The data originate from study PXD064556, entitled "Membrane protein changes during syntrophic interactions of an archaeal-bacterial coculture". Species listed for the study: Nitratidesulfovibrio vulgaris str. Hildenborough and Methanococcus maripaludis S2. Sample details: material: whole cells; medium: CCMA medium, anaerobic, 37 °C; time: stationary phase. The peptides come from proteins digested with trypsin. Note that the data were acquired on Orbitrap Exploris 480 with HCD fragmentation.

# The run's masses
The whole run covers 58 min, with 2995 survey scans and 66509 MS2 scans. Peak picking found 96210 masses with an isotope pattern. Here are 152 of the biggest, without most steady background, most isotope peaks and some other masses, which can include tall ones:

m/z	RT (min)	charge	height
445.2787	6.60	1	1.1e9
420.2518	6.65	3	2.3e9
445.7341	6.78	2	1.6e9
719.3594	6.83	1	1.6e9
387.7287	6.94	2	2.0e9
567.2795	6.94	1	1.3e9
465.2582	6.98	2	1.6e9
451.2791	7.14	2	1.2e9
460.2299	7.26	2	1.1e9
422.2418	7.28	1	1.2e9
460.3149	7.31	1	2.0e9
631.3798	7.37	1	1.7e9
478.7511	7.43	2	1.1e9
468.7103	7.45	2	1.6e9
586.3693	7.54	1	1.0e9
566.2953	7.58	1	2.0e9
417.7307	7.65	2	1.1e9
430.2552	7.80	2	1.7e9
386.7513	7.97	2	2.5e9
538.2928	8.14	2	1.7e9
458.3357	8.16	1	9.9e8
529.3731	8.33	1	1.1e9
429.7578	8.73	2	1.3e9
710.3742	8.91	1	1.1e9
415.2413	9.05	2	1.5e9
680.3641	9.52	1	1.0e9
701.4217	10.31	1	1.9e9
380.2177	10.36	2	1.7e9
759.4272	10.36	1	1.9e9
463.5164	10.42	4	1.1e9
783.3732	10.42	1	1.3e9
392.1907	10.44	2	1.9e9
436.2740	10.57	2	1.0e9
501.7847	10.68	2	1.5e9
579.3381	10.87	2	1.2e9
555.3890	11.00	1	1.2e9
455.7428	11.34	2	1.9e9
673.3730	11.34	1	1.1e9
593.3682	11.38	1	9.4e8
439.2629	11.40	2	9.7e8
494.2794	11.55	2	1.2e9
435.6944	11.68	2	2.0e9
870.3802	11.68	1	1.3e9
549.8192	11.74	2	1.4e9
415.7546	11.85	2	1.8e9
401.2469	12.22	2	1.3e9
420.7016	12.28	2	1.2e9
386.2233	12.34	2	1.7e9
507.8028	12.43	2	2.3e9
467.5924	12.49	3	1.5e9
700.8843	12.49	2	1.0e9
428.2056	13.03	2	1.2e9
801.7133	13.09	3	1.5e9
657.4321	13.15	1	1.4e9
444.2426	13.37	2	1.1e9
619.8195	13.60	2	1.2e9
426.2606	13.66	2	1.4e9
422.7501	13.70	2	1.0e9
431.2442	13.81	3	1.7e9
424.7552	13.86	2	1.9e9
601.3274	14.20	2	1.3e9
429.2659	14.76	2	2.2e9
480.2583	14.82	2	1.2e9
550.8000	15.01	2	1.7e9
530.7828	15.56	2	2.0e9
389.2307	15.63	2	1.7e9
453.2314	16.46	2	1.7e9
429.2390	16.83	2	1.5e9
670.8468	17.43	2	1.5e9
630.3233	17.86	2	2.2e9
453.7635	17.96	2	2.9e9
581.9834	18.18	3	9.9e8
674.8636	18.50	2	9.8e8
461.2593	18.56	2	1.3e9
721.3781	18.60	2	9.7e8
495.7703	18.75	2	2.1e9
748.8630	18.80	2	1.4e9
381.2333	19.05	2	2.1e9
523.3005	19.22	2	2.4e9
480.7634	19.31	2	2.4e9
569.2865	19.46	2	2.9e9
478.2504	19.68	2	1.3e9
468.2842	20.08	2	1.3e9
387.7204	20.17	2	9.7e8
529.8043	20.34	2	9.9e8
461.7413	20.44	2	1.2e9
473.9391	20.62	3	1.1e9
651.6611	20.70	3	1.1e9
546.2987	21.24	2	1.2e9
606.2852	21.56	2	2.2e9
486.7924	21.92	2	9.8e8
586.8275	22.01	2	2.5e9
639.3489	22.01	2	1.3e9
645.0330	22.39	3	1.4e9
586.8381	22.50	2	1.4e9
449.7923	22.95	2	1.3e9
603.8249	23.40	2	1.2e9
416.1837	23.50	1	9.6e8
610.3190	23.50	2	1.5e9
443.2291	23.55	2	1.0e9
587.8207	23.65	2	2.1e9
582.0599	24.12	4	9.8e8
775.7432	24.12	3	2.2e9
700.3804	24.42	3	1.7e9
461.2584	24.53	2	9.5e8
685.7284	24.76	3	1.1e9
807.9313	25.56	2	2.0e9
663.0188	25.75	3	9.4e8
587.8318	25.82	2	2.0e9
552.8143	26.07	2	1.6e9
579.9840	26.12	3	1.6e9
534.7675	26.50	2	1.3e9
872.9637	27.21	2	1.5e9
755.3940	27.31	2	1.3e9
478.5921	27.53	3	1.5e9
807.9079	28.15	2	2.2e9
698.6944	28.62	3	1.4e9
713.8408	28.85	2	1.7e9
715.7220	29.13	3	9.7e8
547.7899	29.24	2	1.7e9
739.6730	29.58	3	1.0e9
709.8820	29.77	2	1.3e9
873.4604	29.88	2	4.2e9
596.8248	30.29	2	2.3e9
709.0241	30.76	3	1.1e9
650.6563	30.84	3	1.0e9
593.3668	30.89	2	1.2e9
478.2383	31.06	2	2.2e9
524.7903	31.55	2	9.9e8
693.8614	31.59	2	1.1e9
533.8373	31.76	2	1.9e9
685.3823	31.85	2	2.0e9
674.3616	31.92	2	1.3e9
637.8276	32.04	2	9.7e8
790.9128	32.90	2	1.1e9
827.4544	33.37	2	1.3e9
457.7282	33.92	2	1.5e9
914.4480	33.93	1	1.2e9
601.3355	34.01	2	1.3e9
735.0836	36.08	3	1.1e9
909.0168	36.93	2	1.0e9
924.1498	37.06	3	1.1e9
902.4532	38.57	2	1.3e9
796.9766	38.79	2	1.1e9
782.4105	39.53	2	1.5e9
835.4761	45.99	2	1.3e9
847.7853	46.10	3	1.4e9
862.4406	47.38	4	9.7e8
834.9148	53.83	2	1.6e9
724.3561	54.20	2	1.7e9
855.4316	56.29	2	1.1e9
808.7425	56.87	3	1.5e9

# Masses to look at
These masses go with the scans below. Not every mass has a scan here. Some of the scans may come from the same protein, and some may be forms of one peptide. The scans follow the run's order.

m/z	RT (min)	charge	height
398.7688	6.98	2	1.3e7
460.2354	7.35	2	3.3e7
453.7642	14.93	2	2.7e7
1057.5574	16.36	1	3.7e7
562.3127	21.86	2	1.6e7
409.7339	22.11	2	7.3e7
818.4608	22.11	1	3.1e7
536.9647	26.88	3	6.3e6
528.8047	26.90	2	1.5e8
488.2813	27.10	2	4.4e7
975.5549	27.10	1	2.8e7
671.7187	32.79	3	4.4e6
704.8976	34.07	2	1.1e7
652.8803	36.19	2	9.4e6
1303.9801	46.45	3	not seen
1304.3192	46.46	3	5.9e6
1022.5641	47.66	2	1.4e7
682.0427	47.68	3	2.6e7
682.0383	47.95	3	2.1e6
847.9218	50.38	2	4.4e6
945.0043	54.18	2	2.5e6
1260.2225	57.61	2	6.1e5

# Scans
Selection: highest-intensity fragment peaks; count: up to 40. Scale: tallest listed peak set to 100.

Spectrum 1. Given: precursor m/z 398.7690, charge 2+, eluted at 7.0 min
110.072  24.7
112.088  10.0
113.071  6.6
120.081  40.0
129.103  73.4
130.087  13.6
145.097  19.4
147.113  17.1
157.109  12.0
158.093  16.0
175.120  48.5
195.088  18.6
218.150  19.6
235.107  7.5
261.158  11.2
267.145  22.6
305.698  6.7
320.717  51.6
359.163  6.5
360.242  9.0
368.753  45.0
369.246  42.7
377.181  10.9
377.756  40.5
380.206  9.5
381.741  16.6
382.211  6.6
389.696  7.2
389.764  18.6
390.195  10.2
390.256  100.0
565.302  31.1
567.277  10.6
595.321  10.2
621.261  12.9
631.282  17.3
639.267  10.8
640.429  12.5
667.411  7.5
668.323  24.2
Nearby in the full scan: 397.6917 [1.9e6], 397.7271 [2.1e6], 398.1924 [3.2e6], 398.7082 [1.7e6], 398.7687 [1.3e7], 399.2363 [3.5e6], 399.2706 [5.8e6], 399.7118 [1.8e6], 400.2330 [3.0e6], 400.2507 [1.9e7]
Top hit: none found

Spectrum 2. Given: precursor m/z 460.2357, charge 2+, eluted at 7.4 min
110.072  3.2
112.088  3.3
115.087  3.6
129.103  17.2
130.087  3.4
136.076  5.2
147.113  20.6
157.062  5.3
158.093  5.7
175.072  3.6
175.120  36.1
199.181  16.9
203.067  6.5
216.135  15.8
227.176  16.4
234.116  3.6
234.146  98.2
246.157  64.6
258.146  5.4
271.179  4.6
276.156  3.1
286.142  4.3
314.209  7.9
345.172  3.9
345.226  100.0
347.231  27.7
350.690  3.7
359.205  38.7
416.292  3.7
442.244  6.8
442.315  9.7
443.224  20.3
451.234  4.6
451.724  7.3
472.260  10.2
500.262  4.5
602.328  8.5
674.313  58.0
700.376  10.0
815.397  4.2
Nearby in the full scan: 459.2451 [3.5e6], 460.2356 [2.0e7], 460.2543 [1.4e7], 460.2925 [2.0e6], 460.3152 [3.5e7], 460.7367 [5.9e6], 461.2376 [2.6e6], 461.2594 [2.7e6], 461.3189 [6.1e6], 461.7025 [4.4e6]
Top hit: SDSLRDAR, probability 90%
Marked peaks: immonium R-NH3 112.088; y1-NH3 158.093; a2 175.072; y1 175.120; b2 203.067; y2 246.157; y6-NH3 2+ 350.690; y6 2+ 359.205; p-H2O 2+ 451.234; p-NH3 2+ 451.724; y4-NH3 500.262; b6 674.313; y6-NH3 700.376; y7-NH3 815.397

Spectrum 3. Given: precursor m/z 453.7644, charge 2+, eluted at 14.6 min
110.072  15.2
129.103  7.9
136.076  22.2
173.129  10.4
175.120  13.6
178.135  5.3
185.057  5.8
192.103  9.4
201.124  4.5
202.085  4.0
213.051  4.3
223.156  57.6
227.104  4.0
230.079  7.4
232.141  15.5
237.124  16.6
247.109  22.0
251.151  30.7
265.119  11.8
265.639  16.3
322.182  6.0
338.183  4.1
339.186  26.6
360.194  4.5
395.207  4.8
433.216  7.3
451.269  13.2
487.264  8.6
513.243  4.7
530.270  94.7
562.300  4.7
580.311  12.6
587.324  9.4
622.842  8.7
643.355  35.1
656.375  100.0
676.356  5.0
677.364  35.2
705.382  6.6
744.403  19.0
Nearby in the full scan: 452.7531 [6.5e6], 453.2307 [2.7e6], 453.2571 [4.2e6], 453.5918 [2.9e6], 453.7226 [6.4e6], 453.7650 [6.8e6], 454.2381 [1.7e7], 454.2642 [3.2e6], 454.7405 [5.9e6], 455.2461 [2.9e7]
Top hit: HIPIVDGR, probability 90%
Marked peaks: immonium H 110.072; y1 175.120; a2 223.156; y2 232.141; b2 251.151; y6 656.375

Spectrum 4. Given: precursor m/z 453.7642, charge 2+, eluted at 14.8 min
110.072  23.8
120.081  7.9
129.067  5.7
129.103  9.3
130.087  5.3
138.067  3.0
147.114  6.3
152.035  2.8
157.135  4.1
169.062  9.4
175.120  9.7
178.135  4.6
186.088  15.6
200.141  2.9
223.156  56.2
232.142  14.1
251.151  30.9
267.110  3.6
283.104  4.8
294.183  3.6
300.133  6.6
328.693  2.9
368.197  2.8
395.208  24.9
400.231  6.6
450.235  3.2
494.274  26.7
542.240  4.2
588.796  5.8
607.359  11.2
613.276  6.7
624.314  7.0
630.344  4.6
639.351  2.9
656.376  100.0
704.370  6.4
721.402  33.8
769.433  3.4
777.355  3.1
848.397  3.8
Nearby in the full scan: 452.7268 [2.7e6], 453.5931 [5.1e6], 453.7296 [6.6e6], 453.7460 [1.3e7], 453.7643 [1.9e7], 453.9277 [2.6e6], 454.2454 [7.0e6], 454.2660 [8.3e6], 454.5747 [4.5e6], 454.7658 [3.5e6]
Same precursor as scan 3 and at about the same time. Shared peaks include that scan's b2, y1, y2 and y6.
Top hit: HIPIVDGR, probability 90%
Marked peaks: immonium H 110.072; y1 175.120; a2 223.156; y2 232.142; b2 251.151; y6 2+ 328.693; y6-NH3 639.351; y6 656.376
Likely interfering peptide: GQNLVGYR, charge 2, m/z 453.75; its peaks: b2 186.088; b3 300.133; y3 395.208; y4 494.274; y5 607.359; y6 721.402

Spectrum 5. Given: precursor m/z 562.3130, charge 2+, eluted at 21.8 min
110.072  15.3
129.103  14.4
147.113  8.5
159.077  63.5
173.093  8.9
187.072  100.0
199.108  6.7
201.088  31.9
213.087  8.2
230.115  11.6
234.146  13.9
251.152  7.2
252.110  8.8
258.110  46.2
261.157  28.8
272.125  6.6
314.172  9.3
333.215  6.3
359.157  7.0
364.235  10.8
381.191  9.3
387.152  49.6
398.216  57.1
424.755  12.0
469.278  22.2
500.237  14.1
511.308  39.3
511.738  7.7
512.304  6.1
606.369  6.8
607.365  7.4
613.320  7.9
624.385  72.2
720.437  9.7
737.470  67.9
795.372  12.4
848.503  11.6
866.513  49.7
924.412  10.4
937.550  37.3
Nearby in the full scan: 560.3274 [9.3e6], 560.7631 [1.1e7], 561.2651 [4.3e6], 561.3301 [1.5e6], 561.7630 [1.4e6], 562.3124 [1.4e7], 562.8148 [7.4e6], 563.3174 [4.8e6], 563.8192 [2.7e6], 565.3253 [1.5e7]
Top hit: DAAEILLHNK, probability 99%
Marked peaks: immonium H 110.072; y1-H2O 129.103; y1 147.113; a2 159.077; int AE-CO 173.093; b2 187.072; int AE 201.088; a3 230.115; int LH 251.152; int HN 252.110; b3 258.110; y2 261.157; int AAE 272.125; int AEI 314.172; a4 359.157; int LLH 364.235; y3-NH3 381.191; b4 387.152; y3 398.216; y7-H2O 2+ 424.755; y8 2+ 469.278; b5 500.237; b6 613.320; y5 624.385; y6-NH3 720.437; y6 737.470; y7-H2O 848.503; y7 866.513; y8 937.550

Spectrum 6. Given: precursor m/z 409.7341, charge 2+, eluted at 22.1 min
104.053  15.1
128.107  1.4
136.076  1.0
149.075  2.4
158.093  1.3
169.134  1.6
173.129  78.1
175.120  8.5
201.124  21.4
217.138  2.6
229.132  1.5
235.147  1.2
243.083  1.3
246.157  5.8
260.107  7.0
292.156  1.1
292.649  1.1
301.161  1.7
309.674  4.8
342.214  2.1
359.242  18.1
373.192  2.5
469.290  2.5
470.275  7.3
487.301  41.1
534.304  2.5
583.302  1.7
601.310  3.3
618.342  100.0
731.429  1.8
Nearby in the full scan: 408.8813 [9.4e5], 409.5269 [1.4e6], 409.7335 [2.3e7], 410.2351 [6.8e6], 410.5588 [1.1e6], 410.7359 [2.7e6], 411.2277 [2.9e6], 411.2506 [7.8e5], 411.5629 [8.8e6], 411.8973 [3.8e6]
Top hit: SLMQLAR, probability 99%
Marked peaks: immonium M 104.053; y1-NH3 158.093; a2 173.129; y1 175.120; b2 201.124; y2-NH3 229.132; y2 246.157; int MQ 260.107; y5-NH3 2+ 301.161; y5 2+ 309.674; y3-NH3 342.214; y3 359.242; int LMQ 373.192; y4-H2O 469.290; y4-NH3 470.275; y4 487.301; y5-NH3 601.310; y5 618.342; y6 731.429

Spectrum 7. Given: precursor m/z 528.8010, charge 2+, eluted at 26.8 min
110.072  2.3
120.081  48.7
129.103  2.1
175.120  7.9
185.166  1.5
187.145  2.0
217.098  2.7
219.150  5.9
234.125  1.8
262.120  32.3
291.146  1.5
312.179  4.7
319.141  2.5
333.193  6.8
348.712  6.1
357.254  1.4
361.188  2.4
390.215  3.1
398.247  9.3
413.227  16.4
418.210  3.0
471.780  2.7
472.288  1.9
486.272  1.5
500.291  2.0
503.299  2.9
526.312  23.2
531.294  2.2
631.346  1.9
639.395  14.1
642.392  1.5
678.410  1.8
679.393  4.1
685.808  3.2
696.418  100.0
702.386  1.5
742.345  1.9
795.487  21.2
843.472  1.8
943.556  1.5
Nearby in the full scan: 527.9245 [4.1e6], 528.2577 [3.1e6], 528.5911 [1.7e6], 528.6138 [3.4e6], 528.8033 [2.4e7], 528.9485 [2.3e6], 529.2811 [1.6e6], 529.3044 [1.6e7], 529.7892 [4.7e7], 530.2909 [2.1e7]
Top hit: GGFVGLLTHR, probability 90%
Marked peaks: immonium H 110.072; immonium F 120.081; y1 175.120; a3 234.125; b3 262.120; y2 312.179; a4 333.193; y6 2+ 348.712; b4 361.188; a5 390.215; y7 2+ 398.247; y3 413.227; b5 418.210; y8 2+ 471.780; y9 2+ 500.291; a6 503.299; y4 526.312; b6 531.294; y5 639.395; y6-H2O 678.410; y6-NH3 679.393; y6 696.418; y7 795.487

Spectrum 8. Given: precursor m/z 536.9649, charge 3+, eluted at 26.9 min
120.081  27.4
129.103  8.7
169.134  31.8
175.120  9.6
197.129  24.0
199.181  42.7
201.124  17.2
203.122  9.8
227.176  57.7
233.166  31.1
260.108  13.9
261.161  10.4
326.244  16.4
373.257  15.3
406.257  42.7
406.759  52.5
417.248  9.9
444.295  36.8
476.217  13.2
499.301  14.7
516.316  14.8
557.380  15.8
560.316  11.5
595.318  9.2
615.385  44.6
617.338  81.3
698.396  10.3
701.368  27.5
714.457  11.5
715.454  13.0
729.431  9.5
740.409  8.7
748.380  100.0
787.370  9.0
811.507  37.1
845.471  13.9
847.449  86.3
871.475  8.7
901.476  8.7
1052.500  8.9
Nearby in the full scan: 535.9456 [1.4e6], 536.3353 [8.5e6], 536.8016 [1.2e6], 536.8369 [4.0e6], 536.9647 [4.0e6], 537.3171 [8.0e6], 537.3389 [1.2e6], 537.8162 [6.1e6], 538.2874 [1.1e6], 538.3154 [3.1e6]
Top hit: IGHSLSLGDGDLAVVR, probability 90%
Marked peaks: y1 175.120; y3 373.257; y4 444.295; y5 557.380; b6 595.318; y7 729.431; y9 901.476; b11 1052.500
Likely interfering peptide: FLPVVVAQAK, charge 2, m/z 536.34; its peaks: b2 261.161; y4 417.248; y5 516.316; y6 615.385; y7 714.457; y8 811.507

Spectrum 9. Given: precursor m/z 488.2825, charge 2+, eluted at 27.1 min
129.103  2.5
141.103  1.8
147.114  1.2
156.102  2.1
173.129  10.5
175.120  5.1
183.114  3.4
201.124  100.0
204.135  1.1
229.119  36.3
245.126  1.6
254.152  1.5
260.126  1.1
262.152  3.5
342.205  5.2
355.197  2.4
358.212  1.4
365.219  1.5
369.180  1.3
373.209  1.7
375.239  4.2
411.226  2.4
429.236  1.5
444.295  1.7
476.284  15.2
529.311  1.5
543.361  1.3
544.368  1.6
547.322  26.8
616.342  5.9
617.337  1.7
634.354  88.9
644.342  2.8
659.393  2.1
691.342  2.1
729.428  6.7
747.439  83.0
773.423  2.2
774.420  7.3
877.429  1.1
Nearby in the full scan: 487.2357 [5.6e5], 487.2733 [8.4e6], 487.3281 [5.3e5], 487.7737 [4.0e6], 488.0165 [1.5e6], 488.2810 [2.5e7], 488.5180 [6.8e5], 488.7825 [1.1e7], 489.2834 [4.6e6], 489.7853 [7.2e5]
Top hit: DILSATISR, probability 99%
Marked peaks: y1 175.120; a2 201.124; b2 229.119; y2-NH3 245.126; int SAT 260.126; y2 262.152; b3 342.205; y3-NH3 358.212; y7-H2O 2+ 365.219; int LSAT 373.209; y3 375.239; b4-H2O 411.226; b4 429.236; y4 476.284; y5-H2O 529.311; y5 547.322; y6-H2O 616.342; y6 634.354; y7-H2O 729.428; y7 747.439

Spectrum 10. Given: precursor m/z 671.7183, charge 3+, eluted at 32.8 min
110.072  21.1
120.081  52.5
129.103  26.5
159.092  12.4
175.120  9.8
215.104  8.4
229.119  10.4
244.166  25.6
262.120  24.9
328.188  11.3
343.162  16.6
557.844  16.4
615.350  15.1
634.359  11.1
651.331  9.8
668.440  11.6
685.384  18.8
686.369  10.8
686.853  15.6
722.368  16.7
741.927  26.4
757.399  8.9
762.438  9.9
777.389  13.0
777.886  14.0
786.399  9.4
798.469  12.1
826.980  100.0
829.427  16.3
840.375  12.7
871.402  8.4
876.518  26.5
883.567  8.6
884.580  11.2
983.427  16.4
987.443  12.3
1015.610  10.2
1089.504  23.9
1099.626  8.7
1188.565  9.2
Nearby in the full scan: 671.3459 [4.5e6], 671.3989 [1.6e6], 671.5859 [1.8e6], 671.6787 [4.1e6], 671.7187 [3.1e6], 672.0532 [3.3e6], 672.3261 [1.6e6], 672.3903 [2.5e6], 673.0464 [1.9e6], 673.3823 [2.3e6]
Compared with scan 7, this peptide measures about 956.55 Da heavier. Shared peaks include that scan's b3 and y1. Moved by the same mass, divided by the ion's charge: that scan's y6 2+ to 826.980 (y15 2+ here), y7 2+ to 876.518 (y16 2+ here).
Top hit: GGFVGLLTHRDILSATISR, probability 90%
Marked peaks: immonium H 110.072; immonium F 120.081; y1 175.120; int DI 229.119; b3 262.120; y6 634.359; y12 2+ 685.384; y13 2+ 741.927; y14 2+ 798.469; y15 2+ 826.980; y16 2+ 876.518

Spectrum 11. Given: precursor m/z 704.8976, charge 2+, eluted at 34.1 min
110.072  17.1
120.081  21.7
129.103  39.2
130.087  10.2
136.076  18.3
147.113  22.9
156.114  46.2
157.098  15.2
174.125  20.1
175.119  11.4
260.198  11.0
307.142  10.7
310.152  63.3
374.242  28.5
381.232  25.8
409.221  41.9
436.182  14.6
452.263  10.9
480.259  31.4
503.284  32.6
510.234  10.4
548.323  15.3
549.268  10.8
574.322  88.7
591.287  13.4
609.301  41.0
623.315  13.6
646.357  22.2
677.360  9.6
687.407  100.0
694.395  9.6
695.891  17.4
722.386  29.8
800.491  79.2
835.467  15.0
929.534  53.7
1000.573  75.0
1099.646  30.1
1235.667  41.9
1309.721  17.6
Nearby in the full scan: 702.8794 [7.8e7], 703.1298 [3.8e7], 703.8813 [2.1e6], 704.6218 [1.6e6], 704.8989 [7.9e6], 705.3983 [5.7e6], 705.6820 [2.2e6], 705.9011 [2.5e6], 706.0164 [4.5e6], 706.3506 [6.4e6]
Top hit: unassigned

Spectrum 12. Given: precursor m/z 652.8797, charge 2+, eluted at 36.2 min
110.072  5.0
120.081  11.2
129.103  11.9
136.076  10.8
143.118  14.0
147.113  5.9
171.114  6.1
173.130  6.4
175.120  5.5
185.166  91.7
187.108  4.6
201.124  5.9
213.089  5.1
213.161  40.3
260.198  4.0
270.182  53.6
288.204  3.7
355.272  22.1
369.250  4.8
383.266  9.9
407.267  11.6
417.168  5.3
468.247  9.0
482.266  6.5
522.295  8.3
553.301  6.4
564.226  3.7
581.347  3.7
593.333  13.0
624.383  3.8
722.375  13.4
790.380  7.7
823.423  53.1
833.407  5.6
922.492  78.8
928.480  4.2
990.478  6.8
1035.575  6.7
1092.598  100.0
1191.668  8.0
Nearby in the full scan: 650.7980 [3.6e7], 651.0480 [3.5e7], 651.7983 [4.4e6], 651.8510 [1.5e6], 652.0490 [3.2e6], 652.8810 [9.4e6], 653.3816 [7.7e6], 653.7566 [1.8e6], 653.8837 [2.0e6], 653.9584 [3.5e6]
Top hit: LVGIVTEADFLK, probability 99%
Marked peaks: immonium F 120.081; y1-H2O 129.103; int GI-CO 143.118; y1 147.113; int GI 171.114; int VT-CO 173.130; a2 185.166; int VT 201.124; b2 213.161; y2 260.198; b3 270.182; a4 355.272; int VGIV 369.250; b4 383.266; y3 407.267; y4 522.295; y5 593.333; y6 722.375; y7 823.423; y8 922.492; y9 1035.575; y10 1092.598; y11 1191.668

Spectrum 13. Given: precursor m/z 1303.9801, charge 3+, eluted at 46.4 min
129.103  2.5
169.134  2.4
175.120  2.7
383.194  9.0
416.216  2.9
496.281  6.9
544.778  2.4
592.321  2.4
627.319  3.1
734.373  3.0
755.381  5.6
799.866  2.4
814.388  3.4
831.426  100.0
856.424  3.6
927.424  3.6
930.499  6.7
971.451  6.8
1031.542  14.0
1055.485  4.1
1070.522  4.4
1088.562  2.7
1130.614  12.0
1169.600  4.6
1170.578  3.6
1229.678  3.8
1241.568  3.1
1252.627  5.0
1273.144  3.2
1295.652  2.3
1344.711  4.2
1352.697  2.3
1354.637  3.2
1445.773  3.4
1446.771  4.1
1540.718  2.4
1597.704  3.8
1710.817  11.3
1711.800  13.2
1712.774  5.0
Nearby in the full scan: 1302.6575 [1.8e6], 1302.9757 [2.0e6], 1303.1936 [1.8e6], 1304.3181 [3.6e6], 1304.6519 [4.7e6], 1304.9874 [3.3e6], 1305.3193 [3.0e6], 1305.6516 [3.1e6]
Top hit: FADVDEHIQGEIDAGIPVGEIMQTDVVTVPPSMMLR, probability 90%
Marked peaks: y1 175.120; int PVGE 383.194; y7 2+ 416.216; int PVGEI 496.281; int PVGEIM 627.319; y6 734.373; y7-NH3 814.388; y7 831.426; b8 927.424; y8 930.499; y9 1031.542; b9 1055.485; y10 1130.614; y11 1229.678; b11 1241.568; y12 1344.711; b12 1354.637; y13 1445.773; y13 iso1 1446.771; b14 1540.718; b15 1597.704; b16 1710.817

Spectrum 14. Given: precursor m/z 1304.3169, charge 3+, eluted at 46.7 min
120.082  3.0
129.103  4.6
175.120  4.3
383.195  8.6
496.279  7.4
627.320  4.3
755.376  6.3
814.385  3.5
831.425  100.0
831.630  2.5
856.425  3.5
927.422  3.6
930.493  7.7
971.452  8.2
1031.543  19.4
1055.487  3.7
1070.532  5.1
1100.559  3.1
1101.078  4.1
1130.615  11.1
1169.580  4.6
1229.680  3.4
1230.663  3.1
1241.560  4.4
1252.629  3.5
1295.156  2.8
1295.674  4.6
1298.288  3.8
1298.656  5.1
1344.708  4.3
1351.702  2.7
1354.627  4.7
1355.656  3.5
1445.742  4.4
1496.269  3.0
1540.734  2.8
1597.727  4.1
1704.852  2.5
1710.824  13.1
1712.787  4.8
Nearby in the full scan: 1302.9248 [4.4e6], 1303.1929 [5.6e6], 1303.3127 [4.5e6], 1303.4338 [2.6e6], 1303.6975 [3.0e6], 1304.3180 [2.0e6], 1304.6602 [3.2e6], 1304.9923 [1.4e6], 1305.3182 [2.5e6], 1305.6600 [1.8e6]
Top hit: FADVDEHIQGEIDAGIPVGEIMQTDVVTVPPSMMLR at M+1, probability 90%
Marked peaks: immonium F 120.082; y1 175.120; int PVGE 383.195; int PVGEI 496.279; int PVGEIM 627.320; y7-NH3 814.385; y7 831.425; b8 927.422; y8 930.493; y9 1031.543; b9 1055.487; y20 2+ 1100.559; y10 1130.615; y11 1229.680; b11 1241.560; p-NH3 3+ 1298.288; y12 1344.708; b12 1354.627; y13 1445.742; b15 1597.727; y15 1704.852; b16 1710.824

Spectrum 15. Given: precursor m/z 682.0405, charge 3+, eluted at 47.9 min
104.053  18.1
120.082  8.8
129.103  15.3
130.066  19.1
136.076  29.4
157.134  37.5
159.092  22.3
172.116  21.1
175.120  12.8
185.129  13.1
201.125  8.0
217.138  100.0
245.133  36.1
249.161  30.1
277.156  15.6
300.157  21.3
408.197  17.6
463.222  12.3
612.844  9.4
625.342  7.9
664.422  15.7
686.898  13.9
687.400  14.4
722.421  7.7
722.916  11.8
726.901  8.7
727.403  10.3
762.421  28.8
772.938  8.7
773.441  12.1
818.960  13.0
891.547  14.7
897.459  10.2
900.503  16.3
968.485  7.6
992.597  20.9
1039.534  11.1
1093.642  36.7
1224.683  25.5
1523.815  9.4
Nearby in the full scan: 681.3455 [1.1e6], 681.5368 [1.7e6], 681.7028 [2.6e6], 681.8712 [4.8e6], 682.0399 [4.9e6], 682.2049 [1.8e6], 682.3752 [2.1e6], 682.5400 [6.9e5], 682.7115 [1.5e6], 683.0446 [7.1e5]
Top hit: MIYIADLMTTNLFTLKR, probability 99%
Marked peaks: immonium M 104.053; immonium F 120.082; immonium Y 136.076; int IA-CO 157.134; y1 175.120; int IA 185.129; a2 217.138; b2 245.133; int IY-CO 249.161; int IY 277.156; int IAD 300.157; b3 408.197; int YIAD 463.222; y10 2+ 612.844; y5 664.422; y12 2+ 726.901; y12 2+ iso1 727.403; y13 2+ 762.421; y14 2+ 818.960; y7 891.547; y15 2+ 900.503; y8 992.597; y9 1093.642; y10 1224.683

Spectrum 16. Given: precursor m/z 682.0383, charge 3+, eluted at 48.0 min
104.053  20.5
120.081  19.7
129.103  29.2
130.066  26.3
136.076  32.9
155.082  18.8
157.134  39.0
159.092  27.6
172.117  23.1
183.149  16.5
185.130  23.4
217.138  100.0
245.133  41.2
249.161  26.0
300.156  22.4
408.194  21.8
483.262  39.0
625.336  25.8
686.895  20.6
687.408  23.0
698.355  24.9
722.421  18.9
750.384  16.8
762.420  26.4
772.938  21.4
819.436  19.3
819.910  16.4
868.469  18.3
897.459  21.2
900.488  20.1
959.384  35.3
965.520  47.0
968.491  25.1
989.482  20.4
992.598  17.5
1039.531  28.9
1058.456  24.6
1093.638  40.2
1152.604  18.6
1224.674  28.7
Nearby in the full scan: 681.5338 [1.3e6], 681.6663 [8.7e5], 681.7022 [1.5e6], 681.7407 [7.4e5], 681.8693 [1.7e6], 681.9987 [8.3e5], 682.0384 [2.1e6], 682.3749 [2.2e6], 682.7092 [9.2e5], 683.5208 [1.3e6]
The same precursor as scan 15 and at about the same time. The peaks in common include scan 15's b2, b3, y8, y9, y10, y13 2+ and y15 2+.
Top hit: MIYIADLMTTNLFTLKR, probability 90%
Marked peaks: immonium M 104.053; immonium F 120.081; immonium Y 136.076; a2 217.138; b2 245.133; int IAD 300.156; b3 408.194; y13 2+ 762.420; y15 2+ 900.488; y8 992.598; y9 1093.638; y10 1224.674

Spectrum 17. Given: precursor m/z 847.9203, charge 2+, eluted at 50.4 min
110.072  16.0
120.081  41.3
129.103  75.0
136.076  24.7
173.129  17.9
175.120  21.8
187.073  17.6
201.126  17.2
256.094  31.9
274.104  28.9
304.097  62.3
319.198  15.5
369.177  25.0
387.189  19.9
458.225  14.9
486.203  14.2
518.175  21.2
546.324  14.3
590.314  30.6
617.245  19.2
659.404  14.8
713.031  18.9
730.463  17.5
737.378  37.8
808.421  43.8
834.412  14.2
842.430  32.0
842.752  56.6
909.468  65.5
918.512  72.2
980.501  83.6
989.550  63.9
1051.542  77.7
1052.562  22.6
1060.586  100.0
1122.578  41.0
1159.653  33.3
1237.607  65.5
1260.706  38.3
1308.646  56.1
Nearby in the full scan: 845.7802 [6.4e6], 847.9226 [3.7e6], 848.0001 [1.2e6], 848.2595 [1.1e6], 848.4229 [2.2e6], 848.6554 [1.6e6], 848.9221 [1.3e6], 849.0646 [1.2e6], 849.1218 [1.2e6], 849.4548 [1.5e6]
Top hit: DASLADAAATAFGNMLR, probability 99%
Marked peaks: immonium F 120.081; int SL-CO 173.129; y1 175.120; b2 187.073; int SL 201.126; b3-H2O 256.094; b3 274.104; b4-H2O 369.177; b4 387.189; b5 458.225; y5 590.314; y6 737.378; y7 808.421; y8 909.468; y9 980.501; y10 1051.542; y11 1122.578; y12 1237.607; y13 1308.646
Likely interfering peptide: DMGMTVAAGMAIQVTAK, charge 2, m/z 847.92; its peaks: b3 304.097; y3 319.198; y5 546.324; y9 918.512; y10 989.550; y11 1060.586; y12 1159.653; y13 1260.706

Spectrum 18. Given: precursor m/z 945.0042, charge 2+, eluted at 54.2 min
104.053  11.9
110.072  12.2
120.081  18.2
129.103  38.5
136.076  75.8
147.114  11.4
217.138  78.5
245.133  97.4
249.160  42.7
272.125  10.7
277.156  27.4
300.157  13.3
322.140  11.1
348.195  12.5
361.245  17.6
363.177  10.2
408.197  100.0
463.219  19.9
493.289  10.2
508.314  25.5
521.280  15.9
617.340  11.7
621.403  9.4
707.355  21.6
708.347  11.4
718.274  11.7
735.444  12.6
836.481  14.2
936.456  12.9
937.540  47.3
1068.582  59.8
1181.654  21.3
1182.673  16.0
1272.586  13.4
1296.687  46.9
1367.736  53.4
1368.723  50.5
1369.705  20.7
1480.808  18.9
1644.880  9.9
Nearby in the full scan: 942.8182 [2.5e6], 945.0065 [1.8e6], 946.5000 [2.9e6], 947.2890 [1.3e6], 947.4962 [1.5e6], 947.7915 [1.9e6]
Top hit: MIYIADLMTTNLFTLK at M+1, probability 99%
Marked peaks: immonium M 104.053; immonium F 120.081; y1-H2O 129.103; immonium Y 136.076; y1 147.114; a2 217.138; b2 245.133; int IY-CO 249.160; int IY 277.156; int IAD 300.157; int YIA 348.195; y3 361.245; b3 408.197; int YIAD 463.219; a4 493.289; y4 508.314; b4 521.280; y5 621.403; b6 707.355; y6 735.444; y7 836.481; y8 937.540; y9 1068.582; y10 1181.654; y11 1296.687; y12 1367.736; y13 1480.808

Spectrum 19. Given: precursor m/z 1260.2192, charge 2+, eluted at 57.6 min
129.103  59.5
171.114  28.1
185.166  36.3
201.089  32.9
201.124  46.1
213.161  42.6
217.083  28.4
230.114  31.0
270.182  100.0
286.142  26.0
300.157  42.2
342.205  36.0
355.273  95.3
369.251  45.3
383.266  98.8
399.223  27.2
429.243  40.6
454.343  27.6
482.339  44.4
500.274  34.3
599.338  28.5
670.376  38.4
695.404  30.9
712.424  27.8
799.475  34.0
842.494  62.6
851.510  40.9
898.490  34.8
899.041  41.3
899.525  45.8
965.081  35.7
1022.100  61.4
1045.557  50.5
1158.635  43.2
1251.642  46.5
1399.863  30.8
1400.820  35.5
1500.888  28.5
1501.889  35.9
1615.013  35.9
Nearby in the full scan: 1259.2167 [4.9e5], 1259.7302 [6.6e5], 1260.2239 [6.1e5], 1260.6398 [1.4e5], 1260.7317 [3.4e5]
Top hit: LVGIVTEADFLKLTISLLDAVAES at M+2, probability 90%
Marked peaks: a2 185.166; b2 213.161; y2-H2O 217.083; b3 270.182; int DAV 286.142; int LDA 300.157; int LLD 342.205; a4 355.273; int VGIV 369.251; b4 383.266; int LDAV 399.223; a5 454.343; b5 482.339; b7 712.424; b16-NH3 2+ 842.494; b9 898.490; b17-NH3 2+ 899.041; b10 1045.557; b11 1158.635; b14 1500.888; b14 iso1 1501.889

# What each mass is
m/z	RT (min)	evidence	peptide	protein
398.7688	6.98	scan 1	no label	-
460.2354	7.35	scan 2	SDSLRDAR	CBS domain protein (Q72AZ0)
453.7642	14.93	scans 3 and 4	HIPIVDGR	CBS domain protein (Q72AZ0)
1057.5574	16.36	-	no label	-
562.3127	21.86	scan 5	DAAEILLHNK	CBS domain protein (Q72AZ0)
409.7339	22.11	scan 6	SLMQLAR	CBS domain protein (Q72AZ0)
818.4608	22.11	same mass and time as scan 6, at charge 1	SLMQLAR	CBS domain protein (Q72AZ0)
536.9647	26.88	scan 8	IGHSLSLGDGDLAVVR	ApbE family lipoprotein (Q72D34)
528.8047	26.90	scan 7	GGFVGLLTHR	CBS domain protein (Q72AZ0)
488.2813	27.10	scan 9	DILSATISR	CBS domain protein (Q72AZ0)
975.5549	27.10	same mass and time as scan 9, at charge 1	DILSATISR	CBS domain protein (Q72AZ0)
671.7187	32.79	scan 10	GGFVGLLTHRDILSATISR	CBS domain protein (Q72AZ0)
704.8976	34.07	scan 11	no label	-
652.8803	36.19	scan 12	LVGIVTEADFLK	CBS domain protein (Q72AZ0)
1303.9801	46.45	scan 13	FADVDEHIQGEIDAGIPVGEIMQTDVVTVPPSMMLR	CBS domain protein (Q72AZ0)
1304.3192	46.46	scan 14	FADVDEHIQGEIDAGIPVGEIMQTDVVTVPPSMMLR at M+1	CBS domain protein (Q72AZ0)
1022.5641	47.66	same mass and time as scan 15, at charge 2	MIYIADLMTTNLFTLKR	CBS domain protein (Q72AZ0)
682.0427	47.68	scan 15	MIYIADLMTTNLFTLKR	CBS domain protein (Q72AZ0)
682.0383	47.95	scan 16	MIYIADLMTTNLFTLKR	CBS domain protein (Q72AZ0)
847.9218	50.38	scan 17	DASLADAAATAFGNMLR	ApbE family lipoprotein (Q72D34)
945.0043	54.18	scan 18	MIYIADLMTTNLFTLK at M+1	CBS domain protein (Q72AZ0)
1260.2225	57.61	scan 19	LVGIVTEADFLKLTISLLDAVAES at M+2	CBS domain protein (Q72AZ0)

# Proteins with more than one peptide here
- Scans 2, 3, 4, 5, 6, 7, 9, 10, 12, 13, 14, 15, 16, 18 and 19: 12 peptides of CBS domain protein (DVU_1850, Q72AZ0, Nitratidesulfovibrio vulgaris). These scans cover residues 1-32, 35-107 and 119-142 of its 142 residues.
- Scans 8 and 17: 2 peptides of ApbE family lipoprotein (DVU_1097, Q72D34, Nitratidesulfovibrio vulgaris). These scans cover residues 173-188 and 191-207 of its 249 residues.